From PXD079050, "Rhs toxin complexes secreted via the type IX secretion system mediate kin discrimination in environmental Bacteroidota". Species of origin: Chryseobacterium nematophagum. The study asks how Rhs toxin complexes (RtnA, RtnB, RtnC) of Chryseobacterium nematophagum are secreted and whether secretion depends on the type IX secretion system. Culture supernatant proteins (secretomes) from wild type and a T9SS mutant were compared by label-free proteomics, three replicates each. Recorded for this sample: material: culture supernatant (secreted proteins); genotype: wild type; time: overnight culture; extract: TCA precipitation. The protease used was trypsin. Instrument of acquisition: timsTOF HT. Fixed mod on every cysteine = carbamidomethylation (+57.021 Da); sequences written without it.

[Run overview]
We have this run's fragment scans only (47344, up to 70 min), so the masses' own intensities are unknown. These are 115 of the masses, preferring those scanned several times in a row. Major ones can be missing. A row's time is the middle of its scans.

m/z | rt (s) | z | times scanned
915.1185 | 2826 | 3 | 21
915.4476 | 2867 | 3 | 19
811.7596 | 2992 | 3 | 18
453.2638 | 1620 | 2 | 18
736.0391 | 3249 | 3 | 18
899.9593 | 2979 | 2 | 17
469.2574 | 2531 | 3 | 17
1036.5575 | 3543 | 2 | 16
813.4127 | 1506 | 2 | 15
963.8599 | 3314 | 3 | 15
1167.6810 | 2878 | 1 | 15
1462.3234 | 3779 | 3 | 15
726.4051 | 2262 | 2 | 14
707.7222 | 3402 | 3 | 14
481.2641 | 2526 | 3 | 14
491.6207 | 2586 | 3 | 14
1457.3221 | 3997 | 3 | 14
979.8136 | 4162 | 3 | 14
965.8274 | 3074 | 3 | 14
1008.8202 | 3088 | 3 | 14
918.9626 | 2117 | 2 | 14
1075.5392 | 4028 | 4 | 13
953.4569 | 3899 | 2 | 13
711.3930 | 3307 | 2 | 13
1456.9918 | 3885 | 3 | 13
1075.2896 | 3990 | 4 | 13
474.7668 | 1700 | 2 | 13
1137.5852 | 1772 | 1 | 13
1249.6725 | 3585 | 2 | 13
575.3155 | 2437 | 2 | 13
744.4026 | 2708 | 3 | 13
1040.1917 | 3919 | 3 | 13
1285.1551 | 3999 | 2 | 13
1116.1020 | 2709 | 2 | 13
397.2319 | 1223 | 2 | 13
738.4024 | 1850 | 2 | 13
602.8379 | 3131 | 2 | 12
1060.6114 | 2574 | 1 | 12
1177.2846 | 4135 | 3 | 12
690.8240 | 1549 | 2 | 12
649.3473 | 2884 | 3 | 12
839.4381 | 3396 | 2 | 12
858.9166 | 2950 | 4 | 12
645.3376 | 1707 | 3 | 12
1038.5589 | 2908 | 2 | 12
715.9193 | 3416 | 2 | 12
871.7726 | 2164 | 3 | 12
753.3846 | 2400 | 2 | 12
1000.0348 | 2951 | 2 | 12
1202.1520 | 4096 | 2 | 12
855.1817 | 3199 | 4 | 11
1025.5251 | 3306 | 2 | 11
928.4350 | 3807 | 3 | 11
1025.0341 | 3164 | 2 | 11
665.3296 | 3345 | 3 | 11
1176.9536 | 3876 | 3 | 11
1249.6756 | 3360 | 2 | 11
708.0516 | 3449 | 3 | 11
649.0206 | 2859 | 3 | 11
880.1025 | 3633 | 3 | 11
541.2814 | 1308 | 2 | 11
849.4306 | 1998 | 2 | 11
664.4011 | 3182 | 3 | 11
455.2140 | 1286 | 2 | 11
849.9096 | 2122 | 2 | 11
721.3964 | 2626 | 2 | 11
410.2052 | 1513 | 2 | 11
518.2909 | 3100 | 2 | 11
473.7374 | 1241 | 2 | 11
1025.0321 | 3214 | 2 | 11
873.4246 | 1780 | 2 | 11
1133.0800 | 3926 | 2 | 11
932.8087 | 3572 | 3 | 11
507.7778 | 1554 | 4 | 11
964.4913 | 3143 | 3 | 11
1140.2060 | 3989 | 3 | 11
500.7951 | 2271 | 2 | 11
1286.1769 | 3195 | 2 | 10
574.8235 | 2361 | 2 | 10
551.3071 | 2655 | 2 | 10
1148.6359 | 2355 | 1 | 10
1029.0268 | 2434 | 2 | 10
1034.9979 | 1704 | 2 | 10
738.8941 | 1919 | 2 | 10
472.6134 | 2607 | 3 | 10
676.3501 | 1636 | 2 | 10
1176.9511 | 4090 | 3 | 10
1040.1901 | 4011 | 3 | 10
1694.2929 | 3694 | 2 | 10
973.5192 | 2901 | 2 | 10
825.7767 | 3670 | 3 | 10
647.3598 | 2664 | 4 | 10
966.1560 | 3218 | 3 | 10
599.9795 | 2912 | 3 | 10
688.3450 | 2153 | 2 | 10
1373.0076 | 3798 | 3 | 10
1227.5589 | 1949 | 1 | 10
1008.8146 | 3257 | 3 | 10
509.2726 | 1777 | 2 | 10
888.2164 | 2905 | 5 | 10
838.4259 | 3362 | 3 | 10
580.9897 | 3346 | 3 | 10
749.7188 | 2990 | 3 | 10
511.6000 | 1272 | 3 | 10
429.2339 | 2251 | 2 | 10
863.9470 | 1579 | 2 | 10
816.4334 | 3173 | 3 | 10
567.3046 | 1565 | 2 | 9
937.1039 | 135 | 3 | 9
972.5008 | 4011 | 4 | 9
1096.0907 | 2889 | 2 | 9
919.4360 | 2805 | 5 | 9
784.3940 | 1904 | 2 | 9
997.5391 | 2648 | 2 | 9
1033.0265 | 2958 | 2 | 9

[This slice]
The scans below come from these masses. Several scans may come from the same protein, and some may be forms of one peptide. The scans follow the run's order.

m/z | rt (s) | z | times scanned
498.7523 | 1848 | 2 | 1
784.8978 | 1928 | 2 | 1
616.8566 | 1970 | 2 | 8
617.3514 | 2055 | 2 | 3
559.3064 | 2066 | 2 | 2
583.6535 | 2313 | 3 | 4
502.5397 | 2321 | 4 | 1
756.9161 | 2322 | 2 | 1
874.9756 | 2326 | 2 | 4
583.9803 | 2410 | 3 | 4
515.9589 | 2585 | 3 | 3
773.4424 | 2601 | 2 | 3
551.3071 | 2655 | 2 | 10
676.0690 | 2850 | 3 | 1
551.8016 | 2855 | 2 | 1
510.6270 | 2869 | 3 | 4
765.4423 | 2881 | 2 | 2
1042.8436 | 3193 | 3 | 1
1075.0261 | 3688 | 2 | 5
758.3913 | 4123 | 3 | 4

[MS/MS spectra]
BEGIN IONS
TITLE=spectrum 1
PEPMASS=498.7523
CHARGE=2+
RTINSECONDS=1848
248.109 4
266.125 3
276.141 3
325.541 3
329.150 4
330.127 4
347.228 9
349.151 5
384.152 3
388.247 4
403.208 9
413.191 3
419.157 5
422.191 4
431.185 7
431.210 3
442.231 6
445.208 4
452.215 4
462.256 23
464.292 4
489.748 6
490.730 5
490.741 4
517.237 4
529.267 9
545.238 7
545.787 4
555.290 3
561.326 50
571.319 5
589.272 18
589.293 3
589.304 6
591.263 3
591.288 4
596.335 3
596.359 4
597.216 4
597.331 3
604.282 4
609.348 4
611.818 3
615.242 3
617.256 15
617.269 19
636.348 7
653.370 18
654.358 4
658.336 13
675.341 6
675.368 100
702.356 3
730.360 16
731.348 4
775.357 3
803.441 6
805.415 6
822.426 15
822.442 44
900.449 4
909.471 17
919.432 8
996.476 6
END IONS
Suggested sequence: SSFNVDLSK
Confidence in the match: very high, 99%
Protein: T9SS C-terminal target domain-containing protein (D1632_11970, A0A3M7L6I6)
Explained peaks: 347.23 y3; 462.26 y4; 561.33 y5; 675.37 y6; 822.44 y7; 909.47 y8; 658.34 y6-NH3; 805.42 y7-NH3; 403.21 y7-NH3++; 419.16 b4-NH3; 517.24 b5-H2O; 489.75 prec-H2O++; 349.15 internal-SFN; 442.23 internal-NVDL

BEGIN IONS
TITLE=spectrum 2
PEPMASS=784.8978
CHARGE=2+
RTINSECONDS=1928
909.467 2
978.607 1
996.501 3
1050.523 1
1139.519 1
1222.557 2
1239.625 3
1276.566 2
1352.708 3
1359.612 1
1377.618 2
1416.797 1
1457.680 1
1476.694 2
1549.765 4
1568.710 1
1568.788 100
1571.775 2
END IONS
Suggested sequence: SEIN[Deamidated]KSSFNVDLSK
Confidence in the match: high, 90%
Protein: T9SS C-terminal target domain-containing protein (D1632_11970, A0A3M7L6I6)
Explained peaks: 909.47 y8; 996.50 y9; 1239.63 y11; 1352.71 y12; 1222.56 b11; 1568.79 prec

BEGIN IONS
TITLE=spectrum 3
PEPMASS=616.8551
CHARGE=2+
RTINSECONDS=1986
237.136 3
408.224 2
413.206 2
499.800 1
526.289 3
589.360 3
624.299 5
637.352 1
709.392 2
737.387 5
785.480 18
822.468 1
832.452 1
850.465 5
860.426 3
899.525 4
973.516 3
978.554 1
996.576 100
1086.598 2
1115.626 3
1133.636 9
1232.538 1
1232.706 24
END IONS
Suggested sequence: VHPNPVTDILK
Confidence in the match: very high, 99%
Protein: T9SS C-terminal target domain-containing protein (D1632_11970, A0A3M7L6I6)
Explained peaks: 589.36 y5; 785.48 y7; 899.53 y8; 996.58 y9; 1133.64 y10; 237.14 b2; 860.43 b8; 973.52 b9; 1086.60 b10; 1115.63 y10-H2O; 1232.71 prec; 408.22 internal-PNPV; 413.21 internal-PVTD; 526.29 internal-PVTDI; 624.30 internal-PNPVTD

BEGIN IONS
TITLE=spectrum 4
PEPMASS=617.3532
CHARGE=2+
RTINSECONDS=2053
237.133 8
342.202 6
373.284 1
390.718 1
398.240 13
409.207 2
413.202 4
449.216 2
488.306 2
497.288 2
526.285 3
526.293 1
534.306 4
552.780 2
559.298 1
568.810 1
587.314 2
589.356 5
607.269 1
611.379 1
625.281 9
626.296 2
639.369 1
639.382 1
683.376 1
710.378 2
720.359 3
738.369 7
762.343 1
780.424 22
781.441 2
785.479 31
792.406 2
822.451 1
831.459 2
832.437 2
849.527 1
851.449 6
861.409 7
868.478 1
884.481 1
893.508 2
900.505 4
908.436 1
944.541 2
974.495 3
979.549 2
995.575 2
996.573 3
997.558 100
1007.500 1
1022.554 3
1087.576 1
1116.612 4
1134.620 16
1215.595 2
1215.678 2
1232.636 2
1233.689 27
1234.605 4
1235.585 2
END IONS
Relative to scan 3, this peptide measures about 1.00 Da heavier. Recurring here: scan 3's b2, y5 and y7. Moved by the same mass: scan 3's b8 to 861.41, b9 to 974.50, b10 to 1087.58, y8 to 900.51, y9 to 997.56.
Suggested sequence: VHPN[Deamidated]PVTDILK
Confidence in the match: very high, 99%
Protein: T9SS C-terminal target domain-containing protein (D1632_11970, A0A3M7L6I6)
Explained peaks: 373.28 y3; 488.31 y4; 589.36 y5; 785.48 y7; 900.51 y8; 997.56 y9; 1134.62 y10; 237.13 b2; 449.22 b4; 861.41 b8; 974.50 b9; 1087.58 b10; 979.55 y9-H2O; 1116.61 y10-H2O; 559.30 y10-NH3++; 1233.69 prec; 342.20 internal-DIL; 409.21 internal-PN[Deamidated]PV; 413.20 internal-N[Deamidated]PVT; 526.29 internal-PVTDI; 625.28 internal-PN[Deamidated]PVTD; 639.37 internal-PVTDIL

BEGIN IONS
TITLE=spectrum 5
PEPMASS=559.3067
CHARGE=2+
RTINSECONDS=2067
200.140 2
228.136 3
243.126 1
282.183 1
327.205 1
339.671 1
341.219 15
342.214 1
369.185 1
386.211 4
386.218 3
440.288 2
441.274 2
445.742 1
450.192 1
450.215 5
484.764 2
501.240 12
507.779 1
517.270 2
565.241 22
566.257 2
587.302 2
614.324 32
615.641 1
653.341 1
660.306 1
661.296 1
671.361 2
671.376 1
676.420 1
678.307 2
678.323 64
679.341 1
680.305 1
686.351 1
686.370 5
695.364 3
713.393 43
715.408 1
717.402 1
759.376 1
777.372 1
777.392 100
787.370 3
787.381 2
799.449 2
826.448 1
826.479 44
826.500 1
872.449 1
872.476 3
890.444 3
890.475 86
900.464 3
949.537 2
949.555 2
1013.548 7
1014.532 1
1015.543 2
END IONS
Suggested sequence: NIIVLDM[Oxidation]AGR
Confidence in the match: very high, 99%
Protein: T9SS C-terminal target domain-containing protein (D1632_11970, A0A3M7L6I6)
Explained peaks: 450.22 y4; 565.24 y5; 678.32 y6; 339.67 y6++; 777.39 y7; 890.48 y8; 445.74 y8++; 228.14 b2; 341.22 b3; 440.29 b4; 386.22 y4-CH4SO; 501.24 y5-CH4SO; 614.32 y6-CH4SO; 660.31 y6-H2O; 661.30 y6-NH3; 713.39 y7-CH4SO; 759.38 y7-H2O; 826.48 y8-CH4SO; 872.48 y8-H2O; 200.14 a2; 441.27 internal-IVLD

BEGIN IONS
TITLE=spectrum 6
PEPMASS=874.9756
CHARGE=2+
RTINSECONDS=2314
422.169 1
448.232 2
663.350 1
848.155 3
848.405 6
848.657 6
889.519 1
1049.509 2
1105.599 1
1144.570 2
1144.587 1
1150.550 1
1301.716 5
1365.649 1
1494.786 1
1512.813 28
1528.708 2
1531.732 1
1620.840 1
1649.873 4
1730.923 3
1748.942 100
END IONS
Compared with scan 3, the neutral mass is about 516.24 Da heavier. Shifted by that mass: scan 3's y5 to 1105.60 (y9 here), y7 to 1301.72 (y11 here), y9 to 1512.81 (y13 here), y10 to 1649.87 (y14 here).
Suggested sequence: VHPNPVTDILKIDCK
Confidence in the match: very high, 99%
Protein: T9SS C-terminal target domain-containing protein (D1632_11970, A0A3M7L6I6)
Explained peaks: 422.17 y3; 663.35 y5; 889.52 y7; 1105.60 y9; 1301.72 y11; 1512.81 y13; 1649.87 y14; 448.23 b4; 1748.94 prec

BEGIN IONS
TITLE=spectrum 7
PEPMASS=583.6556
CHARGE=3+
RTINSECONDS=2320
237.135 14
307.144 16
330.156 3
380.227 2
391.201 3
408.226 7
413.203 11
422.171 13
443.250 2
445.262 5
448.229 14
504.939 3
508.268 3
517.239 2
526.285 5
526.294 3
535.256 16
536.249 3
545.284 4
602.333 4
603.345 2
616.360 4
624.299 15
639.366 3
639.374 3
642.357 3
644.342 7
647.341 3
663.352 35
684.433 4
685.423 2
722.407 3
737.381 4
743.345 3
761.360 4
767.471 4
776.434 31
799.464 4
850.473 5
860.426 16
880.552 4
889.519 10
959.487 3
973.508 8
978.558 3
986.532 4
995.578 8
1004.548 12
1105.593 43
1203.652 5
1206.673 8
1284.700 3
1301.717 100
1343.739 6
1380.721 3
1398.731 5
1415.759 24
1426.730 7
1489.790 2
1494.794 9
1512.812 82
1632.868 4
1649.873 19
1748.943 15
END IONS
Same neutral mass as scan 6, in a different charge state and at about the same time. The peaks in common include that scan's b4, y3, y5, y7, y9, y11, y13 and y14.
Suggested sequence: VHPNPVTDILKIDCK
Confidence in the match: very high, 99%
Protein: T9SS C-terminal target domain-containing protein (D1632_11970, A0A3M7L6I6)
Explained peaks: 307.14 y2; 422.17 y3; 535.26 y4; 663.35 y5; 776.43 y6; 889.52 y7; 445.26 y7++; 1004.55 y8; 1105.59 y9; 1301.72 y11; 1415.76 y12; 1512.81 y13; 504.94 y13+++; 1649.87 y14; 237.14 b2; 448.23 b4; 545.28 b5; 860.43 b8; 973.51 b9; 517.24 y4-H2O; 986.53 y8-H2O; 1284.70 y11-NH3; 642.36 y11-H2O++; 1398.73 y12-NH3; 1494.79 y13-H2O; 1748.94 prec; 408.23 internal-PNPV; 413.20 internal-PVTD; 443.25 internal-TDIL; 526.29 internal-PVTDI; 624.30 internal-PNPVTD; 639.37 internal-PVTDIL

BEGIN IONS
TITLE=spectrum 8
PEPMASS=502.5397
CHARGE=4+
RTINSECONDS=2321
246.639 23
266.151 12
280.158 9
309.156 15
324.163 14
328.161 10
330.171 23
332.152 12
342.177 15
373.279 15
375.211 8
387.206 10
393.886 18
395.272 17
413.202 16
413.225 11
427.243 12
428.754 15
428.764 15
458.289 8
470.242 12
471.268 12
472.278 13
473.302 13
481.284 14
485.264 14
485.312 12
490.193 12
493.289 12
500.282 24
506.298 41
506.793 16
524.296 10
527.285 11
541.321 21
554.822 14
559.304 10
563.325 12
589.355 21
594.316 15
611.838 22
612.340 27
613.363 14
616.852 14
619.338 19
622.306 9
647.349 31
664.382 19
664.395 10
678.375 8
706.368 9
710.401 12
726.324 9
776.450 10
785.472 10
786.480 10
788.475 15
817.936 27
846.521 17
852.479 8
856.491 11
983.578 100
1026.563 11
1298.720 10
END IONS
Relative to scan 4, the neutral mass is about 773.44 Da heavier. Shared peaks include scan 4's y3, y5 and y7.
Suggested sequence: RETLFKVHPNPVTDILK
Confidence in the match: very high, 99%
Protein: T9SS C-terminal target domain-containing protein (D1632_11970, A0A3M7L6I6)
Explained peaks: 373.28 y3; 589.36 y5; 785.47 y7; 616.85 y11++; 387.21 b3; 500.28 b4; 647.35 b5; 506.30 b8++; 554.82 b9++; 611.84 b10++; 817.94 b14++; 852.48 y15-H2O++; 856.49 b7-H2O; 428.75 b7-H2O++; 309.16 internal-PNP; 413.20 internal-PVTD; 612.34 b10++ M+1; 786.48 y7 M+1

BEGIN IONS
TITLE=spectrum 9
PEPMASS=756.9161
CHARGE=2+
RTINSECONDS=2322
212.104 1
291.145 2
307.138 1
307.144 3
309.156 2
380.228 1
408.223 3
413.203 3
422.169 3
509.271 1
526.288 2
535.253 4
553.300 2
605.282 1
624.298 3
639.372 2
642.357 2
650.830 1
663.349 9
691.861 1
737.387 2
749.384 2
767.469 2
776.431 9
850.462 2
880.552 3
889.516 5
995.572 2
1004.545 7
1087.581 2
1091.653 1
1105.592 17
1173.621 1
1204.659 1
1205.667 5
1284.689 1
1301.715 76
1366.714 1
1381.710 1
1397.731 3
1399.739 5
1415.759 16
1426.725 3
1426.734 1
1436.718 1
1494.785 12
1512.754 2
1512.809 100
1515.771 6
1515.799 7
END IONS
Against scan 6, the neutral mass is about 236.12 Da lighter. The peaks in common include that scan's y3, y5, y7, y9 and y11.
Suggested sequence: PNPVTDILKIDCK
Confidence in the match: very high, 99%
Protein: T9SS C-terminal target domain-containing protein (D1632_11970, A0A3M7L6I6)
Explained peaks: 307.14 y2; 422.17 y3; 535.25 y4; 663.35 y5; 776.43 y6; 889.52 y7; 1004.55 y8; 1105.59 y9; 553.30 y9++; 1204.66 y10; 1301.72 y11; 1415.76 y12; 212.10 b2; 309.16 b3; 408.22 b4; 509.27 b5; 624.30 b6; 737.39 b7; 850.46 b8; 1091.65 b10; 1366.71 b12; 1087.58 y9-H2O; 1284.69 y11-NH3; 642.36 y11-H2O++; 1397.73 y12-H2O; 291.15 b3-H2O; 380.23 a4; 1512.81 prec; 413.20 internal-PVTD; 526.29 internal-PVTDI; 639.37 internal-PVTDIL

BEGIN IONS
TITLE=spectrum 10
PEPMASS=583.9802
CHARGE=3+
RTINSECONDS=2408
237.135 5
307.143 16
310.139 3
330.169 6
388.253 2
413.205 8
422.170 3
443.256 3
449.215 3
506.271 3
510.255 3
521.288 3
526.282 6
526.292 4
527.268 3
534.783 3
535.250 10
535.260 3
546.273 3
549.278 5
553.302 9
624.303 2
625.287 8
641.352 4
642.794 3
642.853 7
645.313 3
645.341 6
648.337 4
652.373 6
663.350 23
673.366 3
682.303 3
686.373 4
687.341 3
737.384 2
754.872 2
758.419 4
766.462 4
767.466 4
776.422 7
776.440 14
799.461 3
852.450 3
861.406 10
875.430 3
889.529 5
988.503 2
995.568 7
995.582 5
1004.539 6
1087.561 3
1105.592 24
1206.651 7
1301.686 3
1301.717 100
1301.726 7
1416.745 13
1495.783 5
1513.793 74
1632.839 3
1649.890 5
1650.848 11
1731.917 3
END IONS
Relative to scan 7, this peptide measures about 0.97 Da heavier. Shared peaks include scan 7's y3, y4, y5, y6, y7, y8, y9 and y11. Moved by the same mass: that scan's b4 to 449.22, b8 to 861.41, y12 to 1416.75, y13 to 1513.79, y14 to 1650.85.
Suggested sequence: VHPN[Deamidated]PVTDILKIDCK
Confidence in the match: very high, 99%
Protein: T9SS C-terminal target domain-containing protein (D1632_11970, A0A3M7L6I6)
Explained peaks: 307.14 y2; 422.17 y3; 535.25 y4; 663.35 y5; 776.44 y6; 889.53 y7; 1004.54 y8; 1105.59 y9; 553.30 y9++; 1301.72 y11; 1416.75 y12; 1513.79 y13; 1650.85 y14; 237.14 b2; 449.22 b4; 546.27 b5; 645.34 b6; 861.41 b8; 1087.56 b10; 758.42 y6-H2O; 642.85 y11-NH3++; 1495.78 y13-H2O; 1632.84 y14-H2O; 310.14 internal-PN[Deamidated]P; 330.17 internal-TDI; 413.21 internal-N[Deamidated]PVT; 510.26 internal-PN[Deamidated]PVT; 625.29 internal-PN[Deamidated]PVTD

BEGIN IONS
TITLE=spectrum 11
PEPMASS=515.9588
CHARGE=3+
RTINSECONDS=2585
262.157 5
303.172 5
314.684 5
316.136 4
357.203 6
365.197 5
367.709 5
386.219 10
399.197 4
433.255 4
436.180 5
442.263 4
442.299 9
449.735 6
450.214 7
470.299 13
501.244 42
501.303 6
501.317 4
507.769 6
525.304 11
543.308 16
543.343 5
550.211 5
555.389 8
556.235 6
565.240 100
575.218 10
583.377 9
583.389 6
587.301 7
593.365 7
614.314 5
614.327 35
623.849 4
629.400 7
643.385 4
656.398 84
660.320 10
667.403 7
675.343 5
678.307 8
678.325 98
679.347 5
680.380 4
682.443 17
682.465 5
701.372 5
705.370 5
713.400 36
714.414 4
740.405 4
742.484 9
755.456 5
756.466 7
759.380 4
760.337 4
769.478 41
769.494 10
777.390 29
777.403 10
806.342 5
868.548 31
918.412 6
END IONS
Against scan 5, the neutral mass is about 428.26 Da heavier. The peaks in common include that scan's y4, y5, y6 and y7. Shifted by that mass: scan 5's b2 to 656.40 (b6 here), b3 to 769.48 (b7 here), b4 to 868.55 (b8 here).
Suggested sequence: SVIKN[Deamidated]IIVLDM[Oxidation]AGR
Confidence in the match: very high, 98%
Protein: T9SS C-terminal target domain-containing protein (D1632_11970, A0A3M7L6I6)
Explained peaks: 303.17 y3; 450.21 y4; 565.24 y5; 678.33 y6; 777.39 y7; 623.85 y11++; 680.38 y12++; 543.31 b5; 656.40 b6; 769.48 b7; 868.55 b8; 501.24 y5-CH4SO; 614.33 y6-CH4SO; 660.32 y6-H2O; 759.38 y7-H2O; 525.30 b5-H2O; 470.30 internal-IKN[Deamidated]I

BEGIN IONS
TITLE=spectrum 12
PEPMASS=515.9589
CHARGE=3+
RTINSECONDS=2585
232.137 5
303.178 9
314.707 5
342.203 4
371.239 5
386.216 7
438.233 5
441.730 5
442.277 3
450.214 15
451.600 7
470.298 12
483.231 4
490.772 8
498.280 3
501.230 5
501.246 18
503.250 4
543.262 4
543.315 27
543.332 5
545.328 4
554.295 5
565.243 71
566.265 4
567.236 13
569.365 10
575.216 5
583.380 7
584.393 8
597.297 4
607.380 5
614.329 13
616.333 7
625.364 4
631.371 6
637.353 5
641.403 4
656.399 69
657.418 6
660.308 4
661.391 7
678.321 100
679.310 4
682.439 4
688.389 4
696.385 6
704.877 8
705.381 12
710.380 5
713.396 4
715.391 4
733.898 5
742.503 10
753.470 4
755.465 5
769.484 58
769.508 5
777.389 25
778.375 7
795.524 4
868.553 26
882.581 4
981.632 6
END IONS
Same precursor as scan 11 and at about the same time. The peaks in common include that scan's b6, b7, b8, y3, y4, y5, y6 and y7.
Suggested sequence: SVIKN[Deamidated]IIVLDM[Oxidation]AGR
Confidence in the match: high, 95%
Protein: T9SS C-terminal target domain-containing protein (D1632_11970, A0A3M7L6I6)
Explained peaks: 303.18 y3; 450.21 y4; 565.24 y5; 678.32 y6; 777.39 y7; 543.32 b5; 656.40 b6; 769.48 b7; 868.55 b8; 981.63 b9; 386.22 y4-CH4SO; 614.33 y6-CH4SO; 660.31 y6-H2O; 713.40 y7-CH4SO; 342.20 internal-N[Deamidated]II; 470.30 internal-IKN[Deamidated]I

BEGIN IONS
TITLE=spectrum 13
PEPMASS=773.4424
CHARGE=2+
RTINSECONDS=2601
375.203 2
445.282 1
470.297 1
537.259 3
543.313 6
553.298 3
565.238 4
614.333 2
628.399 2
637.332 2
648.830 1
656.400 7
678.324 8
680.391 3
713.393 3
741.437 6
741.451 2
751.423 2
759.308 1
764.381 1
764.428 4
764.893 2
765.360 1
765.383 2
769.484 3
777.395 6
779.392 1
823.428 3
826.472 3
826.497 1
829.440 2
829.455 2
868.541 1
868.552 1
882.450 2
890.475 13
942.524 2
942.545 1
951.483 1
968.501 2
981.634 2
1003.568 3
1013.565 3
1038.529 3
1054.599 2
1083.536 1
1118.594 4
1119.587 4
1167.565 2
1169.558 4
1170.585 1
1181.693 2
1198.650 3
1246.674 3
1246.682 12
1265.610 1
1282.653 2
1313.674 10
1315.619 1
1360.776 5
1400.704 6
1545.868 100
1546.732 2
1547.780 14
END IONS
Same neutral mass as scan 12, at another charge and at about the same time. Shared peaks include scan 12's b5, b6, b7, b8, b9, y5, y6 and y7.
Suggested sequence: SVIKN[Deamidated]IIVLDM[Oxidation]AGR
Confidence in the match: very high, 99%
Protein: T9SS C-terminal target domain-containing protein (D1632_11970, A0A3M7L6I6)
Explained peaks: 565.24 y5; 678.32 y6; 777.40 y7; 890.48 y8; 1003.57 y9; 1118.59 y10; 1246.68 y11; 680.39 y12++; 543.31 b5; 656.40 b6; 769.48 b7; 868.55 b8; 981.63 b9; 713.39 y7-CH4SO; 1054.60 y10-CH4SO; 741.44 prec-CH4SO++; 764.43 prec-H2O++; 1545.87 prec; 470.30 internal-IKN[Deamidated]I

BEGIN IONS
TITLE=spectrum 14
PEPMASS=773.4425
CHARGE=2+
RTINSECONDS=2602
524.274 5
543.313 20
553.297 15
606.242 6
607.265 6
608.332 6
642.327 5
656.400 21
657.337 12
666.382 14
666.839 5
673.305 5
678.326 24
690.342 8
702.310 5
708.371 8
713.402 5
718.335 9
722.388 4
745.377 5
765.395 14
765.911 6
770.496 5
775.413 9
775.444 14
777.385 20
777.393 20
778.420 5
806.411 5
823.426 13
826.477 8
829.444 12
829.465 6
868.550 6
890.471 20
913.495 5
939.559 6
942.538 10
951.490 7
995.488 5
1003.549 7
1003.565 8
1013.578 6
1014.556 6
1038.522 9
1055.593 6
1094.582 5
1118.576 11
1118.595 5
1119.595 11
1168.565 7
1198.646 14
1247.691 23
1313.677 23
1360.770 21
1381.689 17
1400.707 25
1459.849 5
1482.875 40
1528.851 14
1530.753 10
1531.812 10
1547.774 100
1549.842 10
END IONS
The same precursor as scan 13 and at about the same time. The peaks in common include that scan's b5, b6, b8, y6, y7, y8, y9 and y10.
Suggested sequence: SVIKN[Deamidated]IIVLDM[Oxidation]AGR
Confidence in the match: moderate, 75%
Protein: T9SS C-terminal target domain-containing protein (D1632_11970, A0A3M7L6I6), if the peptide is right
Explained peaks: 678.33 y6; 777.39 y7; 890.47 y8; 1003.57 y9; 1118.60 y10; 543.31 b5; 656.40 b6; 868.55 b8; 826.48 y8-CH4SO; 939.56 y9-CH4SO

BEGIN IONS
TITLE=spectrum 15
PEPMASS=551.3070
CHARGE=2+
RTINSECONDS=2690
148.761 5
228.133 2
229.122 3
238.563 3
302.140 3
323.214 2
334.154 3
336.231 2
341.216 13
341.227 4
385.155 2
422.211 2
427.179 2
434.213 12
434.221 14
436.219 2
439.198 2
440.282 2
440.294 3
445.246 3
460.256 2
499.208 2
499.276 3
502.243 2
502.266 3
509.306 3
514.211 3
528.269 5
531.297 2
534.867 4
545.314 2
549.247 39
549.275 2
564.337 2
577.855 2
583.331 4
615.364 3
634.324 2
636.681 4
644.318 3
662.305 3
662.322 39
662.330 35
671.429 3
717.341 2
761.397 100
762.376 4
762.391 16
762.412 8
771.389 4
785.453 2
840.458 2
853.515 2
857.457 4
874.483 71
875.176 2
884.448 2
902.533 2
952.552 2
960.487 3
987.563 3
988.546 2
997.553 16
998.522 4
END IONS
Relative to scan 5, the neutral mass is about 16.00 Da lighter. The peaks in common include scan 5's b2, b3 and b4. Shifted by that mass: that scan's y4 to 434.22, y5 to 549.25, y6 to 662.33, y7 to 761.40, y8 to 874.48.
Suggested sequence: NIIVLDMAGR
Confidence in the match: very high, 99%
Protein: T9SS C-terminal target domain-containing protein (D1632_11970, A0A3M7L6I6)
Explained peaks: 434.22 y4; 549.25 y5; 662.33 y6; 761.40 y7; 874.48 y8; 987.56 y9; 228.13 b2; 341.22 b3; 440.28 b4; 644.32 y6-H2O; 857.46 y8-NH3; 323.21 b3-H2O

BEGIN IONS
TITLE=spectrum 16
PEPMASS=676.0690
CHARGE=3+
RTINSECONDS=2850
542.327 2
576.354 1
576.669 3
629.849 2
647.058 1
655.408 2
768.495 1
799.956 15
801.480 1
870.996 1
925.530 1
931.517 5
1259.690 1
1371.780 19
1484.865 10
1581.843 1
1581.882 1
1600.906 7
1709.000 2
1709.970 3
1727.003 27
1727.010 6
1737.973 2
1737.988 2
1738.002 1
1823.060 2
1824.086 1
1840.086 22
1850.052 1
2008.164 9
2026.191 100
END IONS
Suggested sequence: SVIKNIIVLDMAGREVLR
Confidence in the match: high, 90%
Protein: T9SS C-terminal target domain-containing protein (D1632_11970, A0A3M7L6I6)
Explained peaks: 931.52 y8; 629.85 y11++; 1371.78 y12; 1484.87 y13; 799.96 y14++; 1727.00 y15; 1840.09 y16; 647.06 y17+++; 542.33 b5; 655.41 b6; 768.50 b7; 1581.88 y14-NH3; 1709.00 y15-H2O; 1709.97 y15-NH3; 1823.06 y16-NH3; 2026.19 prec

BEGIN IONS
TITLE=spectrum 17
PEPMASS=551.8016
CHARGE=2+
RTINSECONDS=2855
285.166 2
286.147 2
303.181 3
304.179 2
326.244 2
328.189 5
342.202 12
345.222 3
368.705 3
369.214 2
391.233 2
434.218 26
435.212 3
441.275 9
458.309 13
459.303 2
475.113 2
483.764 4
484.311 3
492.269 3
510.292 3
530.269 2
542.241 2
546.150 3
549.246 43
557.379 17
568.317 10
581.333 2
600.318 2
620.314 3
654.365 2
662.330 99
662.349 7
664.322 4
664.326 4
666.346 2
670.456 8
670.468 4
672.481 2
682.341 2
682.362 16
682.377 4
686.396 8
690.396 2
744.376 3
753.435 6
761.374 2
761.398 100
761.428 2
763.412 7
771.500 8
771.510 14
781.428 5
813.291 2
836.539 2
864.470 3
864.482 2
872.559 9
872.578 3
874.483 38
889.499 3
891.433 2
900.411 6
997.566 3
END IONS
Against scan 15, the neutral mass is about 0.99 Da heavier. Shared peaks include that scan's y4, y5, y6, y7 and y8. Shifted by that mass: that scan's b3 to 342.20, b4 to 441.28.
Suggested sequence: N[Deamidated]IIVLDMAGR
Confidence in the match: very high, 98%
Protein: T9SS C-terminal target domain-containing protein (D1632_11970, A0A3M7L6I6)
Explained peaks: 303.18 y3; 434.22 y4; 549.25 y5; 662.33 y6; 761.40 y7; 874.48 y8; 342.20 b3; 441.28 b4; 285.17 y3-H2O; 744.38 y7-NH3; 326.24 internal-IIV; 328.19 internal-VLD

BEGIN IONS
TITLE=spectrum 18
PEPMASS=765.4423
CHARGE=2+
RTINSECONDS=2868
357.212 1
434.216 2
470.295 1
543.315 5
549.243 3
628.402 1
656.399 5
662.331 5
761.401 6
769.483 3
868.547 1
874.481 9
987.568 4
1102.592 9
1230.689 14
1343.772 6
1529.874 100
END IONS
Compared with scan 11, this peptide measures about 15.98 Da lighter. The peaks in common include scan 11's b5, b6, b7 and b8. Moved by the same mass: that scan's y5 to 549.24, y6 to 662.33, y7 to 761.40.
Suggested sequence: SVIKN[Deamidated]IIVLDMAGR
Confidence in the match: very high, 99%
Protein: T9SS C-terminal target domain-containing protein (D1632_11970, A0A3M7L6I6)
Explained peaks: 434.22 y4; 549.24 y5; 662.33 y6; 761.40 y7; 874.48 y8; 987.57 y9; 1102.59 y10; 1230.69 y11; 1343.77 y12; 543.32 b5; 656.40 b6; 769.48 b7; 868.55 b8; 628.40 a6; 1529.87 prec; 357.21 internal-IKN[Deamidated]; 470.30 internal-IKN[Deamidated]I

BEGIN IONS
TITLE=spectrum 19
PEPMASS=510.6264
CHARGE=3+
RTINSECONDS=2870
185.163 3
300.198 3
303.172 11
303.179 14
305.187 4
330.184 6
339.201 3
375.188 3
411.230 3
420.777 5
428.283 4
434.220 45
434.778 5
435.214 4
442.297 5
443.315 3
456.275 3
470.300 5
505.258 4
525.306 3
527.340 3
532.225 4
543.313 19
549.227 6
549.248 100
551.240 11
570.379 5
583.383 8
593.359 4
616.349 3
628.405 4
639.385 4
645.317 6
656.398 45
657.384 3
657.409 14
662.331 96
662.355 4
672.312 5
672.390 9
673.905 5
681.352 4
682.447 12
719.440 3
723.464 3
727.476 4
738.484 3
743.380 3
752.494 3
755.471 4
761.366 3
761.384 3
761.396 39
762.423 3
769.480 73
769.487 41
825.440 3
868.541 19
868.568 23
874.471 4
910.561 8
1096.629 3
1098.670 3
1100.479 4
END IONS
Same neutral mass as scan 18, at another charge and at about the same time. Shared peaks include that scan's b6, b7, b8, y4, y5, y6, y7 and y8.
Suggested sequence: SVIKN[Deamidated]IIVLDMAGR
Confidence in the match: very high, 99%
Protein: T9SS C-terminal target domain-containing protein (D1632_11970, A0A3M7L6I6)
Explained peaks: 303.18 y3; 434.22 y4; 549.25 y5; 662.33 y6; 761.40 y7; 874.47 y8; 672.39 y12++; 428.28 b4; 543.31 b5; 656.40 b6; 769.48 b7; 868.54 b8; 434.78 b8++; 532.23 y5-NH3; 743.38 y7-H2O; 525.31 b5-H2O; 628.41 a6; 470.30 internal-IKN[Deamidated]I

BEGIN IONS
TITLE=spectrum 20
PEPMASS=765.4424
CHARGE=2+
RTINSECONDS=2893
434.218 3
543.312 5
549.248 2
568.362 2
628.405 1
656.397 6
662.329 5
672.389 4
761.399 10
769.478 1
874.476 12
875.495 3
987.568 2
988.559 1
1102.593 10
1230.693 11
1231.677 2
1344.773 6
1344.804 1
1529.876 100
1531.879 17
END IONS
The same precursor as scan 18 and at about the same time. Recurring here: that scan's y4, y5, y6, y7, y8, y9, y10 and y11.
Suggested sequence: SVIKN[Deamidated]IIVLDMAGR
Confidence in the match: very high, 99%
Protein: T9SS C-terminal target domain-containing protein (D1632_11970, A0A3M7L6I6)
Explained peaks: 434.22 y4; 549.25 y5; 662.33 y6; 761.40 y7; 874.48 y8; 987.57 y9; 1102.59 y10; 1230.69 y11; 672.39 y12++; 543.31 b5; 656.40 b6; 769.48 b7; 628.41 a6; 1529.88 prec

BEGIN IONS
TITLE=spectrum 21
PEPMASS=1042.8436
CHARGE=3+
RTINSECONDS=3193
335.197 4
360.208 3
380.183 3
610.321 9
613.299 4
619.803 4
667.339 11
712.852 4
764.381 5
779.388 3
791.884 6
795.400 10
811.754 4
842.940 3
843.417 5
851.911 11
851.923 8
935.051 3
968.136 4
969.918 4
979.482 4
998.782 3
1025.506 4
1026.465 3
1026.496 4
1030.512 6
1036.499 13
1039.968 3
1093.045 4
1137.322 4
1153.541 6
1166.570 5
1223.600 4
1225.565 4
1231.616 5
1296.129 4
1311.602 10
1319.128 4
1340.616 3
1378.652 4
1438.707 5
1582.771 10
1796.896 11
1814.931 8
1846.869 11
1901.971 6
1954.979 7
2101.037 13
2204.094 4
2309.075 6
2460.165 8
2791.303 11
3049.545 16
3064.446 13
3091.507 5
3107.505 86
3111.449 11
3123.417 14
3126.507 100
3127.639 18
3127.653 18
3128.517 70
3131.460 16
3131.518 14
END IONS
Suggested sequence: SSFN[Deamidated]VDLSKLTSGTYTLSAQTEQGFQSTK
Confidence in the match: moderate, 75%
Close rivals: SSFNVDLSKLTSGTYTLSAQTEQGFQSTK selected as M+1, very low, 5%
The extra dalton could be deamidation or an isotope peak.
Protein: T9SS C-terminal target domain-containing protein (D1632_11970, A0A3M7L6I6), if the peptide is right
Explained peaks (top candidate): 335.20 y3; 610.32 y5; 667.34 y6; 795.40 y7; 1025.51 y9; 1153.54 y10; 1311.60 y12; 712.85 y13++; 1846.87 y17; 1296.13 y24++; 979.48 b9; 1438.71 b14; 851.91 b16++; 1166.57 b22++; 2460.17 b23; 1093.05 b21-H2O++; 3126.51 prec

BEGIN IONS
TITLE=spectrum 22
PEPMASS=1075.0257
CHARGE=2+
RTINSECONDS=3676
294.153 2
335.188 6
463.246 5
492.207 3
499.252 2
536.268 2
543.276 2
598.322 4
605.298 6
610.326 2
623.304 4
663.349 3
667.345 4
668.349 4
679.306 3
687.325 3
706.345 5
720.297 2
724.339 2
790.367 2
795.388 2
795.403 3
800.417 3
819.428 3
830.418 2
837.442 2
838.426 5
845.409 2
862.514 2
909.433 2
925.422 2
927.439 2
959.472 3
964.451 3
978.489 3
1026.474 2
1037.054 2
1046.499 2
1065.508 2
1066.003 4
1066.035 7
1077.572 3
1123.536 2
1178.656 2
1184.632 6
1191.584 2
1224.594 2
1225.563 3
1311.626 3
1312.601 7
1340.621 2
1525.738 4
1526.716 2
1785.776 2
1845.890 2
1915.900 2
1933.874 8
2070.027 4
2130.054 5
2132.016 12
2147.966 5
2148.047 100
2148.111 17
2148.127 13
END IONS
Suggested sequence: LTSGTYTLSAQTEQ[Deamidated]GFQSTK
Confidence in the match: moderate, 75%
Protein: T9SS C-terminal target domain-containing protein (D1632_11970, A0A3M7L6I6), if the peptide is right
Explained peaks: 335.19 y3; 463.25 y4; 610.33 y5; 667.35 y6; 925.42 y8; 1026.47 y9; 1225.56 y11; 1312.60 y12; 1526.72 y14; 845.41 y15++; 623.30 b6; 724.34 b7; 837.44 b8; 1224.59 b12; 605.30 b6-H2O; 706.35 b7-H2O; 819.43 b8-H2O; 1066.00 prec-H2O++

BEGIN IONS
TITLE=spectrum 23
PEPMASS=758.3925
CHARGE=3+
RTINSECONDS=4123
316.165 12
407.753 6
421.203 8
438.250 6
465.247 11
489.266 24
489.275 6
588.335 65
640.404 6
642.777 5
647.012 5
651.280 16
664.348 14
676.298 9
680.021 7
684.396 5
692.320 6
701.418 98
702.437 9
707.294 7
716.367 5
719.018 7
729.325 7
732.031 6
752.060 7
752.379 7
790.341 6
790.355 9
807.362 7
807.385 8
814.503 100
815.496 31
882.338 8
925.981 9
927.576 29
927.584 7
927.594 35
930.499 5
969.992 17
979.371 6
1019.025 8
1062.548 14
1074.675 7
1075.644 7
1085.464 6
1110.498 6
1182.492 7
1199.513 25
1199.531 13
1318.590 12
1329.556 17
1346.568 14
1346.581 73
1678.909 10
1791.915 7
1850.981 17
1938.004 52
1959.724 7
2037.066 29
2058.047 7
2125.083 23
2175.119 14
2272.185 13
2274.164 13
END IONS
Suggested sequence: FAFVNNNYDNFLLLVDNIK
Confidence in the match: very high, 99%
Protein: T9SS C-terminal target domain-containing protein (D1632_11970, A0A3M7L6I6)
Explained peaks: 489.27 y4; 588.34 y5; 701.42 y6; 814.50 y7; 407.75 y7++; 927.58 y8; 465.25 b4; 807.39 b7; 1085.46 b9; 1199.51 b10; 1346.58 b11; 684.40 y6-NH3; 1791.92 y15-NH3; 2037.07 y17-H2O; 1019.03 y17-H2O++; 676.30 b6-NH3; 790.36 b7-NH3; 1182.49 b10-NH3; 1329.56 b11-NH3; 1318.59 a11; 752.38 prec-H2O+++

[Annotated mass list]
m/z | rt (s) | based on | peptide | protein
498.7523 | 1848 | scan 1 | SSFNVDLSK | T9SS C-terminal target domain-containing protein (A0A3M7L6I6)
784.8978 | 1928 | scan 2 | SEIN[Deamidated]KSSFNVDLSK | T9SS C-terminal target domain-containing protein (A0A3M7L6I6)
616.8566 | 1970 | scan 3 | VHPNPVTDILK | T9SS C-terminal target domain-containing protein (A0A3M7L6I6)
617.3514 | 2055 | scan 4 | VHPN[Deamidated]PVTDILK | T9SS C-terminal target domain-containing protein (A0A3M7L6I6)
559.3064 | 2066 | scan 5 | NIIVLDM[Oxidation]AGR | T9SS C-terminal target domain-containing protein (A0A3M7L6I6)
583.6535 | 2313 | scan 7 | VHPNPVTDILKIDCK | T9SS C-terminal target domain-containing protein (A0A3M7L6I6)
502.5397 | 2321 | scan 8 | RETLFKVHPNPVTDILK | T9SS C-terminal target domain-containing protein (A0A3M7L6I6)
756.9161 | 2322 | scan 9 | PNPVTDILKIDCK | T9SS C-terminal target domain-containing protein (A0A3M7L6I6)
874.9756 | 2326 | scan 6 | VHPNPVTDILKIDCK | T9SS C-terminal target domain-containing protein (A0A3M7L6I6)
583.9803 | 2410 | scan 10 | VHPN[Deamidated]PVTDILKIDCK | T9SS C-terminal target domain-containing protein (A0A3M7L6I6)
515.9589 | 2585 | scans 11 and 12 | SVIKN[Deamidated]IIVLDM[Oxidation]AGR | T9SS C-terminal target domain-containing protein (A0A3M7L6I6)
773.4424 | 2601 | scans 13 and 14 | SVIKN[Deamidated]IIVLDM[Oxidation]AGR | T9SS C-terminal target domain-containing protein (A0A3M7L6I6)
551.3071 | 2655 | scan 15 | NIIVLDMAGR | T9SS C-terminal target domain-containing protein (A0A3M7L6I6)
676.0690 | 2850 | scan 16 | SVIKNIIVLDMAGREVLR | T9SS C-terminal target domain-containing protein (A0A3M7L6I6)
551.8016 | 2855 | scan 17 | N[Deamidated]IIVLDMAGR | T9SS C-terminal target domain-containing protein (A0A3M7L6I6)
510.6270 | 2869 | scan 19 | SVIKN[Deamidated]IIVLDMAGR | T9SS C-terminal target domain-containing protein (A0A3M7L6I6)
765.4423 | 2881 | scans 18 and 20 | SVIKN[Deamidated]IIVLDMAGR | T9SS C-terminal target domain-containing protein (A0A3M7L6I6)
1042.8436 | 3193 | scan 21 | SSFN[Deamidated]VDLSKLTSGTYTLSAQTEQGFQSTK (uncertain) | T9SS C-terminal target domain-containing protein (A0A3M7L6I6), if the peptide is right
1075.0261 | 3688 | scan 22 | LTSGTYTLSAQTEQ[Deamidated]GFQSTK (uncertain) | T9SS C-terminal target domain-containing protein (A0A3M7L6I6), if the peptide is right
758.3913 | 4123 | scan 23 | FAFVNNNYDNFLLLVDNIK | T9SS C-terminal target domain-containing protein (A0A3M7L6I6)

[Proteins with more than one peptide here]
- Scans 1, 2, 3, 4, 5, 6, 7, 8, 9, 10, 11, 12, 13, 15, 16, 17, 18, 19, 20 and 23: 10 peptides of T9SS C-terminal target domain-containing protein (D1632_11970, A0A3M7L6I6). These scans cover residues 169-187 and 365-417 of its 441 residues. Scans 14, 21 and 22 may belong here too.